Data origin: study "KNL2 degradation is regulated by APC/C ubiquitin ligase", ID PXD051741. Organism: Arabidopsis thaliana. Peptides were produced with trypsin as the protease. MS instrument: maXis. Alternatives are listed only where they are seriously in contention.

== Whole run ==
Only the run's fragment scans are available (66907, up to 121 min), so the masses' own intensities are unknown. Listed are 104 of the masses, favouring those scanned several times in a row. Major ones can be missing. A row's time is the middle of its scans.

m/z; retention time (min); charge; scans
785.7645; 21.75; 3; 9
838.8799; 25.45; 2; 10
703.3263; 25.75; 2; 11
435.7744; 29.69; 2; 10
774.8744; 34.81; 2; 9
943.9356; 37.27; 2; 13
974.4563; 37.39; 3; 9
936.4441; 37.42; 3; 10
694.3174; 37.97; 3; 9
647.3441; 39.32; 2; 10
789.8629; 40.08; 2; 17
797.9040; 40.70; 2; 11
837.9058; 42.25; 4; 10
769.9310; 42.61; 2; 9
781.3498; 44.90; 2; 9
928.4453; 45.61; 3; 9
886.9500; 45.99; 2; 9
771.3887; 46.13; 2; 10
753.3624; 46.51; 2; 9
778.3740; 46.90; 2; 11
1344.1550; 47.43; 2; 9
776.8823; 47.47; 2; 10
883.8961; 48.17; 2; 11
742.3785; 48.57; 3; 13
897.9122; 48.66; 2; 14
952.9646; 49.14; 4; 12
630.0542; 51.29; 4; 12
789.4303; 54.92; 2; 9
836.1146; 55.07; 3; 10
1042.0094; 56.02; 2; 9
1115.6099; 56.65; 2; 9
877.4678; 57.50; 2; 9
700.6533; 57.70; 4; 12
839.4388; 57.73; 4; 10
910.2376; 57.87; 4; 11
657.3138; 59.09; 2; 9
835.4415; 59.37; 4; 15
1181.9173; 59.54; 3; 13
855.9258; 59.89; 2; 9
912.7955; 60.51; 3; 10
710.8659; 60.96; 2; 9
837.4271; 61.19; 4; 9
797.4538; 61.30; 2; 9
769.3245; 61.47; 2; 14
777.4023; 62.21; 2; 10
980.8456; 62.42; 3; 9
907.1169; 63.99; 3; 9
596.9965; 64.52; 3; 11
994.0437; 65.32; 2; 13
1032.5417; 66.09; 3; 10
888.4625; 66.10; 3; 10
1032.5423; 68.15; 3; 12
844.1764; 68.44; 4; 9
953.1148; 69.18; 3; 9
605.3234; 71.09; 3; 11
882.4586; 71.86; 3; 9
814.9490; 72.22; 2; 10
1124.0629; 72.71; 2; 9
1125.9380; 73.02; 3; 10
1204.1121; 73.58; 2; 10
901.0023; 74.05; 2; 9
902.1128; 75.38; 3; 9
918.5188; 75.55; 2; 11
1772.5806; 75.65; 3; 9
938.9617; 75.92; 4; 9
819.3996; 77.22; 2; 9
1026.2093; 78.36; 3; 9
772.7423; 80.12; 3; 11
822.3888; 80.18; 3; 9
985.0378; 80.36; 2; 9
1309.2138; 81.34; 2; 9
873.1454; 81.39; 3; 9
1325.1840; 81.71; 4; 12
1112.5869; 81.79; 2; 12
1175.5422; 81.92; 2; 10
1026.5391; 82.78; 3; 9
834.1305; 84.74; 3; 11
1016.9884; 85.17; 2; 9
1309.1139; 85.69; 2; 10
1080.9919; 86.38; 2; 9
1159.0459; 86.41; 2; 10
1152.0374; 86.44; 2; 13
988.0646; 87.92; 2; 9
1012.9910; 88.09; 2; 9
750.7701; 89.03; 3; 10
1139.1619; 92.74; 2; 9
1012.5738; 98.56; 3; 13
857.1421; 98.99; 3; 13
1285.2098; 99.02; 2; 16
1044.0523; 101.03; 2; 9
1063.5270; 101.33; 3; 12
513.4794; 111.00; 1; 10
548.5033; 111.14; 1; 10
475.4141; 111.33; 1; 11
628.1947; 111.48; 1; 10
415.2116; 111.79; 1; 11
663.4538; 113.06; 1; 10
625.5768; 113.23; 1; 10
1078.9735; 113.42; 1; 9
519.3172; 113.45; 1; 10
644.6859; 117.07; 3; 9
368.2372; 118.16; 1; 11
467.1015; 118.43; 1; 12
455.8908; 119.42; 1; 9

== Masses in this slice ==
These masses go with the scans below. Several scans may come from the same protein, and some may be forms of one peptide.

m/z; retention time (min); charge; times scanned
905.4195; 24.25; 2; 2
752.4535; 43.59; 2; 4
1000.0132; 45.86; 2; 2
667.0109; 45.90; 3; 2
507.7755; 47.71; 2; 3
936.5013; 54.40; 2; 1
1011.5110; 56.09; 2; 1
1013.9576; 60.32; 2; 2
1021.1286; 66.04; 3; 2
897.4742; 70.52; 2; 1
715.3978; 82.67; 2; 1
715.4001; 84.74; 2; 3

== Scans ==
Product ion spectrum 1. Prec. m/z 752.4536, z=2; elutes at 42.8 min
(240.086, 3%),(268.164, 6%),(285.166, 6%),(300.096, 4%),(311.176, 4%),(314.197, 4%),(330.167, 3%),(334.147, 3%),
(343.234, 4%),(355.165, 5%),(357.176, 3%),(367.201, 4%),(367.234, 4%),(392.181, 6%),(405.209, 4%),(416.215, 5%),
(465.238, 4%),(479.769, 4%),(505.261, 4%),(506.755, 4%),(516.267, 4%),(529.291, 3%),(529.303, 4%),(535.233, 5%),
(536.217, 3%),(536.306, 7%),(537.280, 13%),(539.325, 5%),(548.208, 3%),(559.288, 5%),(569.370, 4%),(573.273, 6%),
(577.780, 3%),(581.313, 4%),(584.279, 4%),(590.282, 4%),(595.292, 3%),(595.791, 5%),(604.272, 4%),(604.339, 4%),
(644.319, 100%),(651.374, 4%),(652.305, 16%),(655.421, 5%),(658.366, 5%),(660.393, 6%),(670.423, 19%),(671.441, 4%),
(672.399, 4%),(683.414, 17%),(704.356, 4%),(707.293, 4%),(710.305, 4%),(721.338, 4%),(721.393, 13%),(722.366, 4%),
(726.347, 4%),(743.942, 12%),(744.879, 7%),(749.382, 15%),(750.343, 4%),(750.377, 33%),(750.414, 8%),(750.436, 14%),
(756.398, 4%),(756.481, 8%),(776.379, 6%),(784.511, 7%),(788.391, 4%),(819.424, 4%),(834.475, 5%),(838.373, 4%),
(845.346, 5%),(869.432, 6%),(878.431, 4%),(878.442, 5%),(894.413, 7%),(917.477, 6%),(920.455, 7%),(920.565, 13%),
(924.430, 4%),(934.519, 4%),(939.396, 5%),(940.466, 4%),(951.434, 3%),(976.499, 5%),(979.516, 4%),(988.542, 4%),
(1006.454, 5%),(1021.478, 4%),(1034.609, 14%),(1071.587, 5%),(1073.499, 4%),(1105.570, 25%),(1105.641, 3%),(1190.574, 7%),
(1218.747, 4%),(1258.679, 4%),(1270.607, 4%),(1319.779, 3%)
Putative peptide: ALTLANHITAPILR
Reliability: 99%
Source protein: hypothetical protein (AT9943_LOCUS11738, A0A7G2EPM8)
Peak labels: 569.370 (y5), 670.423 (y6 +T), 920.565 (y8 +HI), 1034.609 (y9 +N), 1105.641 (y10 +A), 1218.747 (y11 +L), 1319.779 (y12 +T), 660.393 (y12 2+), 721.393 (b7), 834.475 (b8 +I), 268.164 (b3-H2O), 988.542 (b10-H2O), 743.942 (precursor-NH3 2+)

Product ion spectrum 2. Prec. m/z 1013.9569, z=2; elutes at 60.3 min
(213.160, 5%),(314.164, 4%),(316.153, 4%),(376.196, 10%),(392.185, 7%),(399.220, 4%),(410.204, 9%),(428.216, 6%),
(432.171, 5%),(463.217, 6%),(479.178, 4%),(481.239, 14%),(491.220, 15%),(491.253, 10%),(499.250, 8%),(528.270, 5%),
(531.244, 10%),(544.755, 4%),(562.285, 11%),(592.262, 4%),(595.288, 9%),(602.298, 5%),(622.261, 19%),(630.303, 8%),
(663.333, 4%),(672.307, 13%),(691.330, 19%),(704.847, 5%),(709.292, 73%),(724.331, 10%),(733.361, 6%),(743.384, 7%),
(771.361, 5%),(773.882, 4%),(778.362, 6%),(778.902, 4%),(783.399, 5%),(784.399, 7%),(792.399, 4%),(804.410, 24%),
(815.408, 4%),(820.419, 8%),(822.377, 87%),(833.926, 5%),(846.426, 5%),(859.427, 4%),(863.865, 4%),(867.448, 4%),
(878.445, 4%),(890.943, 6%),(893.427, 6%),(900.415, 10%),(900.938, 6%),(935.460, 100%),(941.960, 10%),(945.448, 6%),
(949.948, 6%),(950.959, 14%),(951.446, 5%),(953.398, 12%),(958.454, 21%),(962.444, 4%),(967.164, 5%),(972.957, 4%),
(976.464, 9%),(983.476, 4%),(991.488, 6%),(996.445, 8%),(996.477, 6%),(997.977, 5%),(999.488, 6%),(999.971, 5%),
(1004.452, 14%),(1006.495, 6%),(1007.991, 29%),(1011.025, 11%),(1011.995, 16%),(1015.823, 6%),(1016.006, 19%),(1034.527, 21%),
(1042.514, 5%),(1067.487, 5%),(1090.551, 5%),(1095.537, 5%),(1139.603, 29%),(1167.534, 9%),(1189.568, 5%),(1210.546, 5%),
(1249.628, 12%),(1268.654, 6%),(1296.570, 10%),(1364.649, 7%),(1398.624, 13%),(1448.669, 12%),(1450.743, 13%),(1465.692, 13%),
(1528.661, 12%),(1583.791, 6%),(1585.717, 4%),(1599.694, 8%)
Putative peptide: EAGGLAMTETINDEDFWK
Reliability: 90%
Source protein: hypothetical protein (AT9943_LOCUS11738, A0A7G2EPM8)
Peak labels: 595.288 (y4), 724.331 (y5 +E), 953.398 (y7 +ND), 1167.534 (y9 +TI), 1296.570 (y10 +E), 1528.661 (y12 +MT), 1599.694 (y13 +A), 428.216 (b5), 499.250 (b6 +A), 410.204 (b5-H2O), 481.239 (b6-H2O)

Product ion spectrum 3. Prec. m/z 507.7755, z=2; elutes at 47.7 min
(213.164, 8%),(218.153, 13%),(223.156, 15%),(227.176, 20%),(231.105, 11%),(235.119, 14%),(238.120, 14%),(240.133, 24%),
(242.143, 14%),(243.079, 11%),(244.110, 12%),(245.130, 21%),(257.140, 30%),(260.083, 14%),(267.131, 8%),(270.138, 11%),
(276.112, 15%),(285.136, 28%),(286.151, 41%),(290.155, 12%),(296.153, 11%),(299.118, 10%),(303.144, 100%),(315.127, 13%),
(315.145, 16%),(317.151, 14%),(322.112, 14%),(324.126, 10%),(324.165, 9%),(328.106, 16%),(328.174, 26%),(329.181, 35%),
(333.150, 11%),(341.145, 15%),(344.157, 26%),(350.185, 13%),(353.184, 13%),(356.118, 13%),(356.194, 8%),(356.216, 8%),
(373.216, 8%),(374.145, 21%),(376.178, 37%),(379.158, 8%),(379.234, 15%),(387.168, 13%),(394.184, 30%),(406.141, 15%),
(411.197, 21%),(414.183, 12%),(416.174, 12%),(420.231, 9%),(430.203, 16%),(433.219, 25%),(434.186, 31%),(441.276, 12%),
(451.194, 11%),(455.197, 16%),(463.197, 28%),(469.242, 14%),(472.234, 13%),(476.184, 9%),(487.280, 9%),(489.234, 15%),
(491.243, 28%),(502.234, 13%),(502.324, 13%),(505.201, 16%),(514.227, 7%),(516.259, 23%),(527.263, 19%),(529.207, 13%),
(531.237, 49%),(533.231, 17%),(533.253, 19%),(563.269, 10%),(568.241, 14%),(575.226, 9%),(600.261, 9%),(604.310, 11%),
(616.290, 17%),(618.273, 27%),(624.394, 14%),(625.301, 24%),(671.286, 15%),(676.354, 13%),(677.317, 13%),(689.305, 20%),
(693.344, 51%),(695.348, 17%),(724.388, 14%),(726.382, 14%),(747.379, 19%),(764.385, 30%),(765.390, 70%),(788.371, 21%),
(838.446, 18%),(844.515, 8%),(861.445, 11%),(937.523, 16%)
Putative peptide: LLVASPMFH
Reliability: 99%
Source protein: Probable histone-arginine methyltransferase 1.3 (PRMT13, Q84W92)
Peak labels: 303.144 (y2 +FH), 434.186 (y3 +M), 531.237 (y4 +P), 618.273 (y5 +S), 689.305 (y6 +A), 788.371 (y7 +V), 227.176 (b2 +LL), 285.136 (y2-H2O), 416.174 (y3-H2O), 600.261 (y5-H2O), 671.286 (y6-H2O)

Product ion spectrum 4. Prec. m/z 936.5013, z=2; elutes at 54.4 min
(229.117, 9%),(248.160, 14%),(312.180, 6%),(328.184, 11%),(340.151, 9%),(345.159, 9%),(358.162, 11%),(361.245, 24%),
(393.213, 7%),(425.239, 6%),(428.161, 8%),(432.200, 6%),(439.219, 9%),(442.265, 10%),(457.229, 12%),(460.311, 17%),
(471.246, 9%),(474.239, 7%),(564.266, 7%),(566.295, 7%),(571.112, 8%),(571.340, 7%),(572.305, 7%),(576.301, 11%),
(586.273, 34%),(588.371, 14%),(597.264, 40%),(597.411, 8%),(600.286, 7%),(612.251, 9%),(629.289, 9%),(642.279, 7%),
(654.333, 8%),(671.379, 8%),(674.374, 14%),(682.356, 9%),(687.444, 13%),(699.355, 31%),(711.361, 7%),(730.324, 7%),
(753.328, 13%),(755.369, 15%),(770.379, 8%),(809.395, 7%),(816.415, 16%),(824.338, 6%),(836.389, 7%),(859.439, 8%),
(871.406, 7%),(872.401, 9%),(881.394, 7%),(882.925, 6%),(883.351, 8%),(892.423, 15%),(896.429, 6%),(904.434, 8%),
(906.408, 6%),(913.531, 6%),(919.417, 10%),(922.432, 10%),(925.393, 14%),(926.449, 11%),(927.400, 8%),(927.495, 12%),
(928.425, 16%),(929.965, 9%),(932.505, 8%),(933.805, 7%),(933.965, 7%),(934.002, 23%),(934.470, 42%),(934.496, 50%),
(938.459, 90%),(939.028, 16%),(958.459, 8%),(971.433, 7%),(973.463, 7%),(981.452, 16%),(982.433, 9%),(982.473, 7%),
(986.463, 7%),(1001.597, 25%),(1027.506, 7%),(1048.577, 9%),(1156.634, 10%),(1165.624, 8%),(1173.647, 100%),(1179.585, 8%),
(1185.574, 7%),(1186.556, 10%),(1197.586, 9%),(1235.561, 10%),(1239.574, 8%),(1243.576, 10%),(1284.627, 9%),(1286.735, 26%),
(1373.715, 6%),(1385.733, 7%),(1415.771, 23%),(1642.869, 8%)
Putative peptide: EVVEEIGDTNVVQVITK
Reliability: 99%
Source protein: hypothetical protein (AT9943_LOCUS11738, A0A7G2EPM8)
Peak labels: 248.160 (y2 +TK), 361.245 (y3 +I), 460.311 (y4 +V), 588.371 (y5 +Q), 687.444 (y6 +V), 1001.597 (y9 +TNV), 1173.647 (y11 +GD), 1286.735 (y12 +I), 1415.771 (y13 +E), 229.117 (b2 +EV), 328.184 (b3 +V), 457.229 (b4 +E), 586.273 (b5 +E), 699.355 (b6 +I), 871.406 (b8 +GD), 1185.574 (b11 +TNV), 1284.627 (b12 +V), 571.340 (y5-NH3), 442.265 (y8-NH3 2+), 1156.634 (y11-NH3), 439.219 (b4-H2O), 927.495 (precursor-H2O 2+), 340.151 (int VEE-H2O), 358.162 (int VEE), 471.246 (int VEEI)

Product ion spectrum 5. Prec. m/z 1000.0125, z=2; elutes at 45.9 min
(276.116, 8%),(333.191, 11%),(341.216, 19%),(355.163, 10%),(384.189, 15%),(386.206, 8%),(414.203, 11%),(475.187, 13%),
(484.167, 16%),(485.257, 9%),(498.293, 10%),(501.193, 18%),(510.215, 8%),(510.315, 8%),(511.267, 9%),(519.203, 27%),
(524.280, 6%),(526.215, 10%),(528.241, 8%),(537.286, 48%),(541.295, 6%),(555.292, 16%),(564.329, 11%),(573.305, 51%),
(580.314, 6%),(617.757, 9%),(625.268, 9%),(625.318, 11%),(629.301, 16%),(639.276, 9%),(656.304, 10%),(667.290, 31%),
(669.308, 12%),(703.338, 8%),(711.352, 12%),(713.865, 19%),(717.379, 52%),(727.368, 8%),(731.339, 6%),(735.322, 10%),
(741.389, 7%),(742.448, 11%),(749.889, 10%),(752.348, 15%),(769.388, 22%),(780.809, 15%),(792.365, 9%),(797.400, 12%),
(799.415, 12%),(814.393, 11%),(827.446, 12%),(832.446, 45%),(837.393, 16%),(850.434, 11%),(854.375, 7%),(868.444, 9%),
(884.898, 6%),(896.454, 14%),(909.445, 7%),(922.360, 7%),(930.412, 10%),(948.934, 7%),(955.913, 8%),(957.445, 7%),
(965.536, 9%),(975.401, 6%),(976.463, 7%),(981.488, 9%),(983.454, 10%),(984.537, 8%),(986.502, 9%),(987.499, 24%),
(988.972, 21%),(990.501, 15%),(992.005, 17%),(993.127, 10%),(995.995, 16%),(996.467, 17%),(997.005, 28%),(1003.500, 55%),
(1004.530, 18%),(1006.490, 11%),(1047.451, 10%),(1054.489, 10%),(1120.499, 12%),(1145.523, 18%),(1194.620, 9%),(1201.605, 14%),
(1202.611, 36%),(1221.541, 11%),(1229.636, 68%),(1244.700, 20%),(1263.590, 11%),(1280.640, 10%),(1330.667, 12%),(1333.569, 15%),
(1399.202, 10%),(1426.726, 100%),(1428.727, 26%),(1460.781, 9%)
Putative peptide: WLTTAPGAPTTHWYQIR
Reliability: 90%
Source protein: Probable histone-arginine methyltransferase 1.3 (PRMT13, Q84W92)
Peak labels: 1003.500 (y7), 1201.605 (y9 +PT), 1426.726 (y12 +PGA), 713.865 (y12 2+), 850.434 (y15 2+ +TTA), 573.305 (b5), 727.368 (b7 +PG), 986.502 (y7-NH3), 555.292 (b5-H2O)
Probable second peptide in the scan: QNGELNLPGSASLPSSGIEK (2+, m/z 999.51): 656.304 (b6), 717.379 (y7), 769.388 (b7), 1229.636 (y13)

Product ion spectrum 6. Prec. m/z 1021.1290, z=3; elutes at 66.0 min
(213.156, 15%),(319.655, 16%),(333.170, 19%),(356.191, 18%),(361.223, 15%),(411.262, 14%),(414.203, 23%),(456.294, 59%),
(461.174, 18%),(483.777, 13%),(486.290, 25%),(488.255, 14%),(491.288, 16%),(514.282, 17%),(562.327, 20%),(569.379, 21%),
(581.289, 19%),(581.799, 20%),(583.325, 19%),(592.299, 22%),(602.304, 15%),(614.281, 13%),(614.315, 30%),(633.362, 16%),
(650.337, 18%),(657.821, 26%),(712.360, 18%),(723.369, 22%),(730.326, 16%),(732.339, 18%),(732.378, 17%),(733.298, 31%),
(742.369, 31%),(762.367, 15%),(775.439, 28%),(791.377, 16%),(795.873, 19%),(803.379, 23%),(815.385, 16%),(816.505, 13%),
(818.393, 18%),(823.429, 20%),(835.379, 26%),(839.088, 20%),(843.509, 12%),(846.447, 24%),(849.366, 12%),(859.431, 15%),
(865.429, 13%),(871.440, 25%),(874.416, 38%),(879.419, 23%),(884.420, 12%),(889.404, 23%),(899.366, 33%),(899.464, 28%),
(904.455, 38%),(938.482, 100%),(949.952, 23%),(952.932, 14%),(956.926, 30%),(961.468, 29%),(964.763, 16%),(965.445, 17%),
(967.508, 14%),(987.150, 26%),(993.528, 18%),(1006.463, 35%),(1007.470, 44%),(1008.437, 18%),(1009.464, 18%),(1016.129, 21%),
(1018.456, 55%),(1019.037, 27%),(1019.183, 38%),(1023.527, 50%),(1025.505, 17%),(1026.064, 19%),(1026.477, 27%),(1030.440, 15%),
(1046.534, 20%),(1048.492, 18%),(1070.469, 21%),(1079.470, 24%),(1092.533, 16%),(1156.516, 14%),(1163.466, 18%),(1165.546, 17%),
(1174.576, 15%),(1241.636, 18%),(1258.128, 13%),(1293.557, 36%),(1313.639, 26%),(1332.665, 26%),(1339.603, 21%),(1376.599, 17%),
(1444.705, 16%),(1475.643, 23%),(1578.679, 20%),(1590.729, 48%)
Putative peptide: LGSESSGDDTVDPLSHSNMEVLEDWVSR
Reliability: 30%
Other possibilities: IGSESSGDDTVDPLSHSNMEVLEDWVSR - 30%; something else - 40%
Source protein: hypothetical protein (AT9943_LOCUS11738, A0A7G2EPM8), if the peptide is right
Peak labels for the leading candidate: 361.223 (y3 +VSR), 791.377 (y6 +EDW), 904.455 (y7 +L), 949.952 (y16 2+), 1007.470 (y17 2+ +D), 733.298 (b8), 1163.466 (b12), 1079.470 (b21 2+), 1048.492 (y18-NH3 2+), 1156.516 (y20-NH3 2+), 1030.440 (b11-H2O), 1070.469 (b21-H2O 2+)

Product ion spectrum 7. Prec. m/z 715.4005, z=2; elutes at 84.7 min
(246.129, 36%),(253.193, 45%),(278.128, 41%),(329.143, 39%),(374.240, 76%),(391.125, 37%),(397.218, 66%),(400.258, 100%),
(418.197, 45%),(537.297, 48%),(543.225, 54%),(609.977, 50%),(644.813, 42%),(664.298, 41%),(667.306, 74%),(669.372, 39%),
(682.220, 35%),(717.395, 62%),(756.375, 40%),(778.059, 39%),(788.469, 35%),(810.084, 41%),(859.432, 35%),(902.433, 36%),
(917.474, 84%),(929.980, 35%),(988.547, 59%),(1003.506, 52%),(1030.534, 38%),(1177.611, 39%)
Putative peptide: KLSALHQSYLNR
Reliability: 60%
Other possibilities: something else - 40%
Source protein: Beta-1,4-xylosyltransferase IRX14 (IRX14, Q8L707), if the peptide is right
Peak labels: 917.474 (y7), 1030.534 (y8 +L), 400.258 (b4)

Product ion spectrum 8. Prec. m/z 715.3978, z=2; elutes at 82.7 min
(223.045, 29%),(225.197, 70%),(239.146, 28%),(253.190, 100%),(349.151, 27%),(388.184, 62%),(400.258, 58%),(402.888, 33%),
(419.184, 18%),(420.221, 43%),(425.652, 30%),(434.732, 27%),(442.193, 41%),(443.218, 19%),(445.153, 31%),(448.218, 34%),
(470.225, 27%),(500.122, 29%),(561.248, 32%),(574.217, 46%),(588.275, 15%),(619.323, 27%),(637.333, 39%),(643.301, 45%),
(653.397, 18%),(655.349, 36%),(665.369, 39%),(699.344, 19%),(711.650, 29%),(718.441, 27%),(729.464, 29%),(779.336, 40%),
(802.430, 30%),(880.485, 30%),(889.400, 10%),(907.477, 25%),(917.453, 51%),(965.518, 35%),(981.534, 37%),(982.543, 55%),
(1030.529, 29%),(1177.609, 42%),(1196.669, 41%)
Putative peptide: KLSALHQSYLNR
Reliability: 60%
Other possibilities: something else - 40%
Source protein: Beta-1,4-xylosyltransferase IRX14 (IRX14, Q8L707), if the peptide is right
Peak labels: 917.453 (y7), 1030.529 (y8 +L), 400.258 (b4)

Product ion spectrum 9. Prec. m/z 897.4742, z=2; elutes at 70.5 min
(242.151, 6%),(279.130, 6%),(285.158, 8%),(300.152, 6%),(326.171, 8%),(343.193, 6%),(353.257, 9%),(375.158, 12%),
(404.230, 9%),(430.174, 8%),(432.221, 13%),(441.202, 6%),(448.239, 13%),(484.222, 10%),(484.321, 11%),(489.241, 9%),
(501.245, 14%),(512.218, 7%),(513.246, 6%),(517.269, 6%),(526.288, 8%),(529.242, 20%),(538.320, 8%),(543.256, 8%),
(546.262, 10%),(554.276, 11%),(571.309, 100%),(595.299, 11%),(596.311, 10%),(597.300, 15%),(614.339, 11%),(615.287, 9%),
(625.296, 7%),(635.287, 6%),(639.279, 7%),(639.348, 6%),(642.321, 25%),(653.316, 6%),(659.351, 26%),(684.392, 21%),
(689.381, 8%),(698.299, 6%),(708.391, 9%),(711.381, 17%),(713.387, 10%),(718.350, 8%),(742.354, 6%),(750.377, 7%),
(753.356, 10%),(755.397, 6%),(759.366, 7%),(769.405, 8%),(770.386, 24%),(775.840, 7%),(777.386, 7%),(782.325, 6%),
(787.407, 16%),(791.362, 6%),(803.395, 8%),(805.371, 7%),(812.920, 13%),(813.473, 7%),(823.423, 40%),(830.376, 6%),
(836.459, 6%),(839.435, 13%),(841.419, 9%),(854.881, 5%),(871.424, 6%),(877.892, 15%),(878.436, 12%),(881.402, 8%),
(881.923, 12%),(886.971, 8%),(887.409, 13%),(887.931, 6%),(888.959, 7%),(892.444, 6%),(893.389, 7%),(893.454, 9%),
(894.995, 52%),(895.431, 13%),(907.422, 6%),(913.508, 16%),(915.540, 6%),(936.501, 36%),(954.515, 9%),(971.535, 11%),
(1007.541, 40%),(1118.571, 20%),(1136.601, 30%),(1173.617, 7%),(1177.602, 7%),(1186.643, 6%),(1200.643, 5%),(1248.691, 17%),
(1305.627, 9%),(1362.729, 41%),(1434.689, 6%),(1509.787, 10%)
Putative peptide: VANFNLQALDIFDSVK
Reliability: 99%
Source protein: Outer membrane OMP85 family protein (Q8LEH7)
Peak labels: 448.239 (y4), 595.299 (y5 +F), 708.391 (y6 +I), 823.423 (y7 +D), 936.501 (y8 +L), 1007.541 (y9 +A), 1248.691 (y11 +LQ), 1362.729 (y12 +N), 1509.787 (y13 +F), 755.397 (y13 2+), 285.158 (b3 +VAN), 432.221 (b4 +F), 546.262 (b5 +N), 659.351 (b6 +L), 787.407 (b7 +Q), 971.535 (b9 +AL), 1118.571 (y10-NH3), 839.435 (y15-NH3 2+), 529.242 (b5-NH3), 642.321 (b6-NH3), 769.405 (b7-H2O), 770.386 (b7-NH3), 841.419 (b8-NH3), 954.515 (b9-NH3), 404.230 (a4), 888.959 (precursor-NH3 2+), 489.241 (int NFNL)

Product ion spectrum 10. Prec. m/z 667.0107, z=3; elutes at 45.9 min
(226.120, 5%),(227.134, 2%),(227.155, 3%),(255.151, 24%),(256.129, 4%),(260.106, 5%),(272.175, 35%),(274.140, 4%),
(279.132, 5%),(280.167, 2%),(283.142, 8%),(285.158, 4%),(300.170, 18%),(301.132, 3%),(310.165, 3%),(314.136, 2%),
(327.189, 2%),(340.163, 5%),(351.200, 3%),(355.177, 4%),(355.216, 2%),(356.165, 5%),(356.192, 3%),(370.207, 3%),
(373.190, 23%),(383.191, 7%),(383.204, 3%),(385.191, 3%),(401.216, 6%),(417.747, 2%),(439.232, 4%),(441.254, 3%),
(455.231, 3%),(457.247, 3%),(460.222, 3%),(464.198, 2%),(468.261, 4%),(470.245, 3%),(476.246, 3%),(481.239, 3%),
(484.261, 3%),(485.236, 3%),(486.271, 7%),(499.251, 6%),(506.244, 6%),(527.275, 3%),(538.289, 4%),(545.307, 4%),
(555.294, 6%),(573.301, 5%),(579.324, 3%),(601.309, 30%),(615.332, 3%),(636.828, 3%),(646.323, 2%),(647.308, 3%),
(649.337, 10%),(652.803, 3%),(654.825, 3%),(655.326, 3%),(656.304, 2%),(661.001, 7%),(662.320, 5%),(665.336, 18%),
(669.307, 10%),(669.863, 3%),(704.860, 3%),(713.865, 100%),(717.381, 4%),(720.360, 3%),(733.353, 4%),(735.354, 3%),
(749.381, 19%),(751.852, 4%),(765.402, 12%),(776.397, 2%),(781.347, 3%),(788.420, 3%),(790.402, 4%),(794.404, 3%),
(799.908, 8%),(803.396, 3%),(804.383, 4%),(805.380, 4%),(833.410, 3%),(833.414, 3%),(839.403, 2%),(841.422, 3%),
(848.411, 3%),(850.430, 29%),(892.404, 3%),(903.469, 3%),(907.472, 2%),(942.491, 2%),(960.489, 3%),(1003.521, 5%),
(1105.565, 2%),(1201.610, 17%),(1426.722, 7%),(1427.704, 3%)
Same neutral mass as scan 5, in a different charge state and at about the same time. The peaks in common include scan 5's b5, y9, y12, y12 2+ and y15 2+.
Putative peptide: WLTTAPGAPTTHWYQIR
Reliability: 99%
Source protein: Probable histone-arginine methyltransferase 1.3 (PRMT13, Q84W92)
Peak labels: 579.324 (y4), 765.402 (y5 +W), 383.204 (y5 2+), 1201.610 (y9), 601.309 (y9 2+), 636.828 (y10 2+ +A), 665.336 (y11 2+ +G), 1426.722 (y12 +P), 713.865 (y12 2+), 749.381 (y13 2+ +A), 799.908 (y14 2+ +T), 850.430 (y15 2+ +T), 300.170 (b2 +WL), 401.216 (b3 +T), 573.301 (b5 +TA), 704.860 (y12-H2O 2+), 841.422 (y15-H2O 2+), 555.294 (b5-H2O), 272.175 (a2), 545.307 (a5), 661.001 (precursor-H2O 3+), 226.120 (int APG), 256.129 (int TTA-H2O), 274.140 (int TTA), 340.163 (int TTH)

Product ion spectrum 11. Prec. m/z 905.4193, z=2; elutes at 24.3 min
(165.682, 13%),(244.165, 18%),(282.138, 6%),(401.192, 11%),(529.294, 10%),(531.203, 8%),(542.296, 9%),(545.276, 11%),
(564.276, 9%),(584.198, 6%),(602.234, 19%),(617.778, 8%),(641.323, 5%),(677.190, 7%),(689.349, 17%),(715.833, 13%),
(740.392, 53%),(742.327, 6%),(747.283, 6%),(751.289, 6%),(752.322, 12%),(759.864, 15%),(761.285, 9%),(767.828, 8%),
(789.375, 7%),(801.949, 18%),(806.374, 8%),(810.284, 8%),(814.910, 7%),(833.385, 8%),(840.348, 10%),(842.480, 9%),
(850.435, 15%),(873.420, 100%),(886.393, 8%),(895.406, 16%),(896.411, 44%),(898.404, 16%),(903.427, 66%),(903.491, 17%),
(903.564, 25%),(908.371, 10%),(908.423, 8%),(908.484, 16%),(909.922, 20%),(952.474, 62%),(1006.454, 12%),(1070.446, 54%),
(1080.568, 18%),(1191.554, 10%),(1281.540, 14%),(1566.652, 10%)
Putative peptide: [+42.0106]-M[+15.9949]ENPAEKPDPNPSTPK
Reliability: 90%
Source protein: Outer membrane OMP85 family protein (Q8LEH7)
Peak labels: 244.165 (y2 +PK), 529.294 (y5 +PST), 740.392 (y7 +PN), 952.474 (y9 +PD), 1080.568 (y10 +K), 689.349 (y13 2+ +PAE), 1070.446 (b9), 1281.540 (b11 +PN), 584.198 (b5-NH3), 840.348 (b7-H2O), 873.420 (precursor-CH4SO 2+), 896.411 (precursor-H2O 2+)

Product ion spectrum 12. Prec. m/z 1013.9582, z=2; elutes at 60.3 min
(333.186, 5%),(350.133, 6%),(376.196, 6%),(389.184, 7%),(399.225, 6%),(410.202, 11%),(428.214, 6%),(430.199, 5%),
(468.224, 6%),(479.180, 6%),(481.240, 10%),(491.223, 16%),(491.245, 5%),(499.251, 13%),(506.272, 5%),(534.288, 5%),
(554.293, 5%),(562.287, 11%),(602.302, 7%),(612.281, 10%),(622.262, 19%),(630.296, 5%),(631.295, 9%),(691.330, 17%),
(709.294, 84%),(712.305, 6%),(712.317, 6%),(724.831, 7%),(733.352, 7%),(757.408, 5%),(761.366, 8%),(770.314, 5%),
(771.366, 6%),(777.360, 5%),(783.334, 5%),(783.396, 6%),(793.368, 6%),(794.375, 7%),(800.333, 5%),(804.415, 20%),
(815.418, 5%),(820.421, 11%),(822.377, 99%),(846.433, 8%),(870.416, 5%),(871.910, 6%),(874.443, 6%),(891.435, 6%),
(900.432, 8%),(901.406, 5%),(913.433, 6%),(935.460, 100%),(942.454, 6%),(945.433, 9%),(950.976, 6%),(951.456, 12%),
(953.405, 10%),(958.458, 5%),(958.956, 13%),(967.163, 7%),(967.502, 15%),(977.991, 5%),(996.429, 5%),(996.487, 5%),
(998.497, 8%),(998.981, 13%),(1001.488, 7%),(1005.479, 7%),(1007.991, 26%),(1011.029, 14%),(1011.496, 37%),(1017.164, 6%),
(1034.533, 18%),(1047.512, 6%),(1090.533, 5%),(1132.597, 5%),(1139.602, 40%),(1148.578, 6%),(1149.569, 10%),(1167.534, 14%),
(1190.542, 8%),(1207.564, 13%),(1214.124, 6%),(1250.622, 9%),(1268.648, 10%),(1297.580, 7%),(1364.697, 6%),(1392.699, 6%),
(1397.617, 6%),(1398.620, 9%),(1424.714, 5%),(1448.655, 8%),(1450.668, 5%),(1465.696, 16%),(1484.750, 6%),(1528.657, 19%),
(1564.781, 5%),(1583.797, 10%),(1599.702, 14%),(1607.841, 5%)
Same precursor as scan 2 and at about the same time. The peaks in common include that scan's b5, b6, y7, y9, y12 and y13.
Putative peptide: EAGGLAMTETINDEDFWK
Reliability: 90%
Source protein: hypothetical protein (AT9943_LOCUS11738, A0A7G2EPM8)
Peak labels: 333.186 (y2 +WK), 953.405 (y7), 1167.534 (y9 +TI), 1397.617 (y11 +TE), 1528.657 (y12 +M), 1599.702 (y13 +A), 428.214 (b5), 499.251 (b6 +A), 630.296 (b7 +M), 410.202 (b5-H2O), 481.240 (b6-H2O), 612.281 (b7-H2O), 1398.620 (y11 iso1)

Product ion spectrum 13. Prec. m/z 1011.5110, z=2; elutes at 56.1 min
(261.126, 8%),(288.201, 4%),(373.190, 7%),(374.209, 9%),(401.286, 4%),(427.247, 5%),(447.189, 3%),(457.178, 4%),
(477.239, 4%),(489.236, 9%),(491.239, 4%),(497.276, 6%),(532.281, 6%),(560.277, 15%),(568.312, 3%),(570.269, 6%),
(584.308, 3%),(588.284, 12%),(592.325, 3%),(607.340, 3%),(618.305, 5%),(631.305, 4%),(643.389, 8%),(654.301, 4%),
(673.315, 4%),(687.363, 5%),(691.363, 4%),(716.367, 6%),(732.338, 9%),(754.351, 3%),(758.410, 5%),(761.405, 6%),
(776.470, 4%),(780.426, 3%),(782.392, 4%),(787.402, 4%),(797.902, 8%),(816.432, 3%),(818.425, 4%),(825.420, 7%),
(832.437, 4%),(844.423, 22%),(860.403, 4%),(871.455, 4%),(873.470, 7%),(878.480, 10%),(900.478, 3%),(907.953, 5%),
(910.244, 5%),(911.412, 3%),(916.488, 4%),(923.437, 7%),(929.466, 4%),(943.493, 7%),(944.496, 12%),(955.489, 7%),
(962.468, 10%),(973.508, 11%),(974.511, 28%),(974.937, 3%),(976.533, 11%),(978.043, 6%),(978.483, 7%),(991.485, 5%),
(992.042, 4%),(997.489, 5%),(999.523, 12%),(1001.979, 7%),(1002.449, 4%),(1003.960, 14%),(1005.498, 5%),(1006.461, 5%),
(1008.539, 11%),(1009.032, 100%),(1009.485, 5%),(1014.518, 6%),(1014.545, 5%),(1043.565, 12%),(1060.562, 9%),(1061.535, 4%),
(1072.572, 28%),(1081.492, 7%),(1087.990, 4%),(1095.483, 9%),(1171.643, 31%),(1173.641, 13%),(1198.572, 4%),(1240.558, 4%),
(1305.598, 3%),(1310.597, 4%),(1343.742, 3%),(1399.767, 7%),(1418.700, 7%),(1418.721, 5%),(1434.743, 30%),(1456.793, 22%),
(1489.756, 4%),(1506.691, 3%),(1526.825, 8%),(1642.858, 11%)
Putative peptide: C[+57.0215]VLSQPIYVMAGQEITGR
Reliability: 60%
Other possibilities: something else - 40%
Source protein: Probable histone-arginine methyltransferase 1.3 (PRMT13, Q84W92), if the peptide is right
Peak labels: 962.468 (y9), 1061.535 (y10 +V), 1434.743 (y13 +PIY), 825.420 (y15 2+ +SQ), 373.190 (b3 +C[+57.0215]VL), 588.284 (b5 +SQ), 1060.562 (b9), 570.269 (b5-H2O)

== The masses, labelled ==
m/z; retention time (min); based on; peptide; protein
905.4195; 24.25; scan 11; [+42.0106]-M[+15.9949]ENPAEKPDPNPSTPK; Outer membrane OMP85 family protein (Q8LEH7)
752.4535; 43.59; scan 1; ALTLANHITAPILR; hypothetical protein (A0A7G2EPM8)
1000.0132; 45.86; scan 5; WLTTAPGAPTTHWYQIR; PRMT13
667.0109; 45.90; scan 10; WLTTAPGAPTTHWYQIR; PRMT13
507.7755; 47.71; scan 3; LLVASPMFH; PRMT13
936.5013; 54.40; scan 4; EVVEEIGDTNVVQVITK; hypothetical protein (A0A7G2EPM8)
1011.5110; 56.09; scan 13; C[+57.0215]VLSQPIYVMAGQEITGR (uncertain); PRMT13, if the peptide is right
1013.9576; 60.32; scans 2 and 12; EAGGLAMTETINDEDFWK; hypothetical protein (A0A7G2EPM8)
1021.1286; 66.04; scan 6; LGSESSGDDTVDPLSHSNMEVLEDWVSR (only a guess); hypothetical protein (A0A7G2EPM8), if the peptide is right
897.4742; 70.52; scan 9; VANFNLQALDIFDSVK; Outer membrane OMP85 family protein (Q8LEH7)
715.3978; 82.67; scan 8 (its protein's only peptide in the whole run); KLSALHQSYLNR (uncertain); IRX14, if the peptide is right (rests on one peptide)
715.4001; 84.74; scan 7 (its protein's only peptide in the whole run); KLSALHQSYLNR (uncertain); IRX14, if the peptide is right (rests on one peptide)

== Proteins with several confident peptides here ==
- Scans 1, 2, 4 and 12: 3 peptides of hypothetical protein (AT9943_LOCUS11738, A0A7G2EPM8). These scans cover residues 313-329 and 446-477 of its 761 residues. Scan 6 may belong here too.
- Scans 3, 5 and 10: 2 peptides of Probable histone-arginine methyltransferase 1.3 (PRMT13, Q84W92). These scans cover residues 348-356 and 404-420 of its 535 residues. Scan 13 may belong here too.
- Scans 9 and 11: 2 peptides of Outer membrane OMP85 family protein (Q8LEH7). These scans cover residues 1-16 and 114-129 of its 524 residues.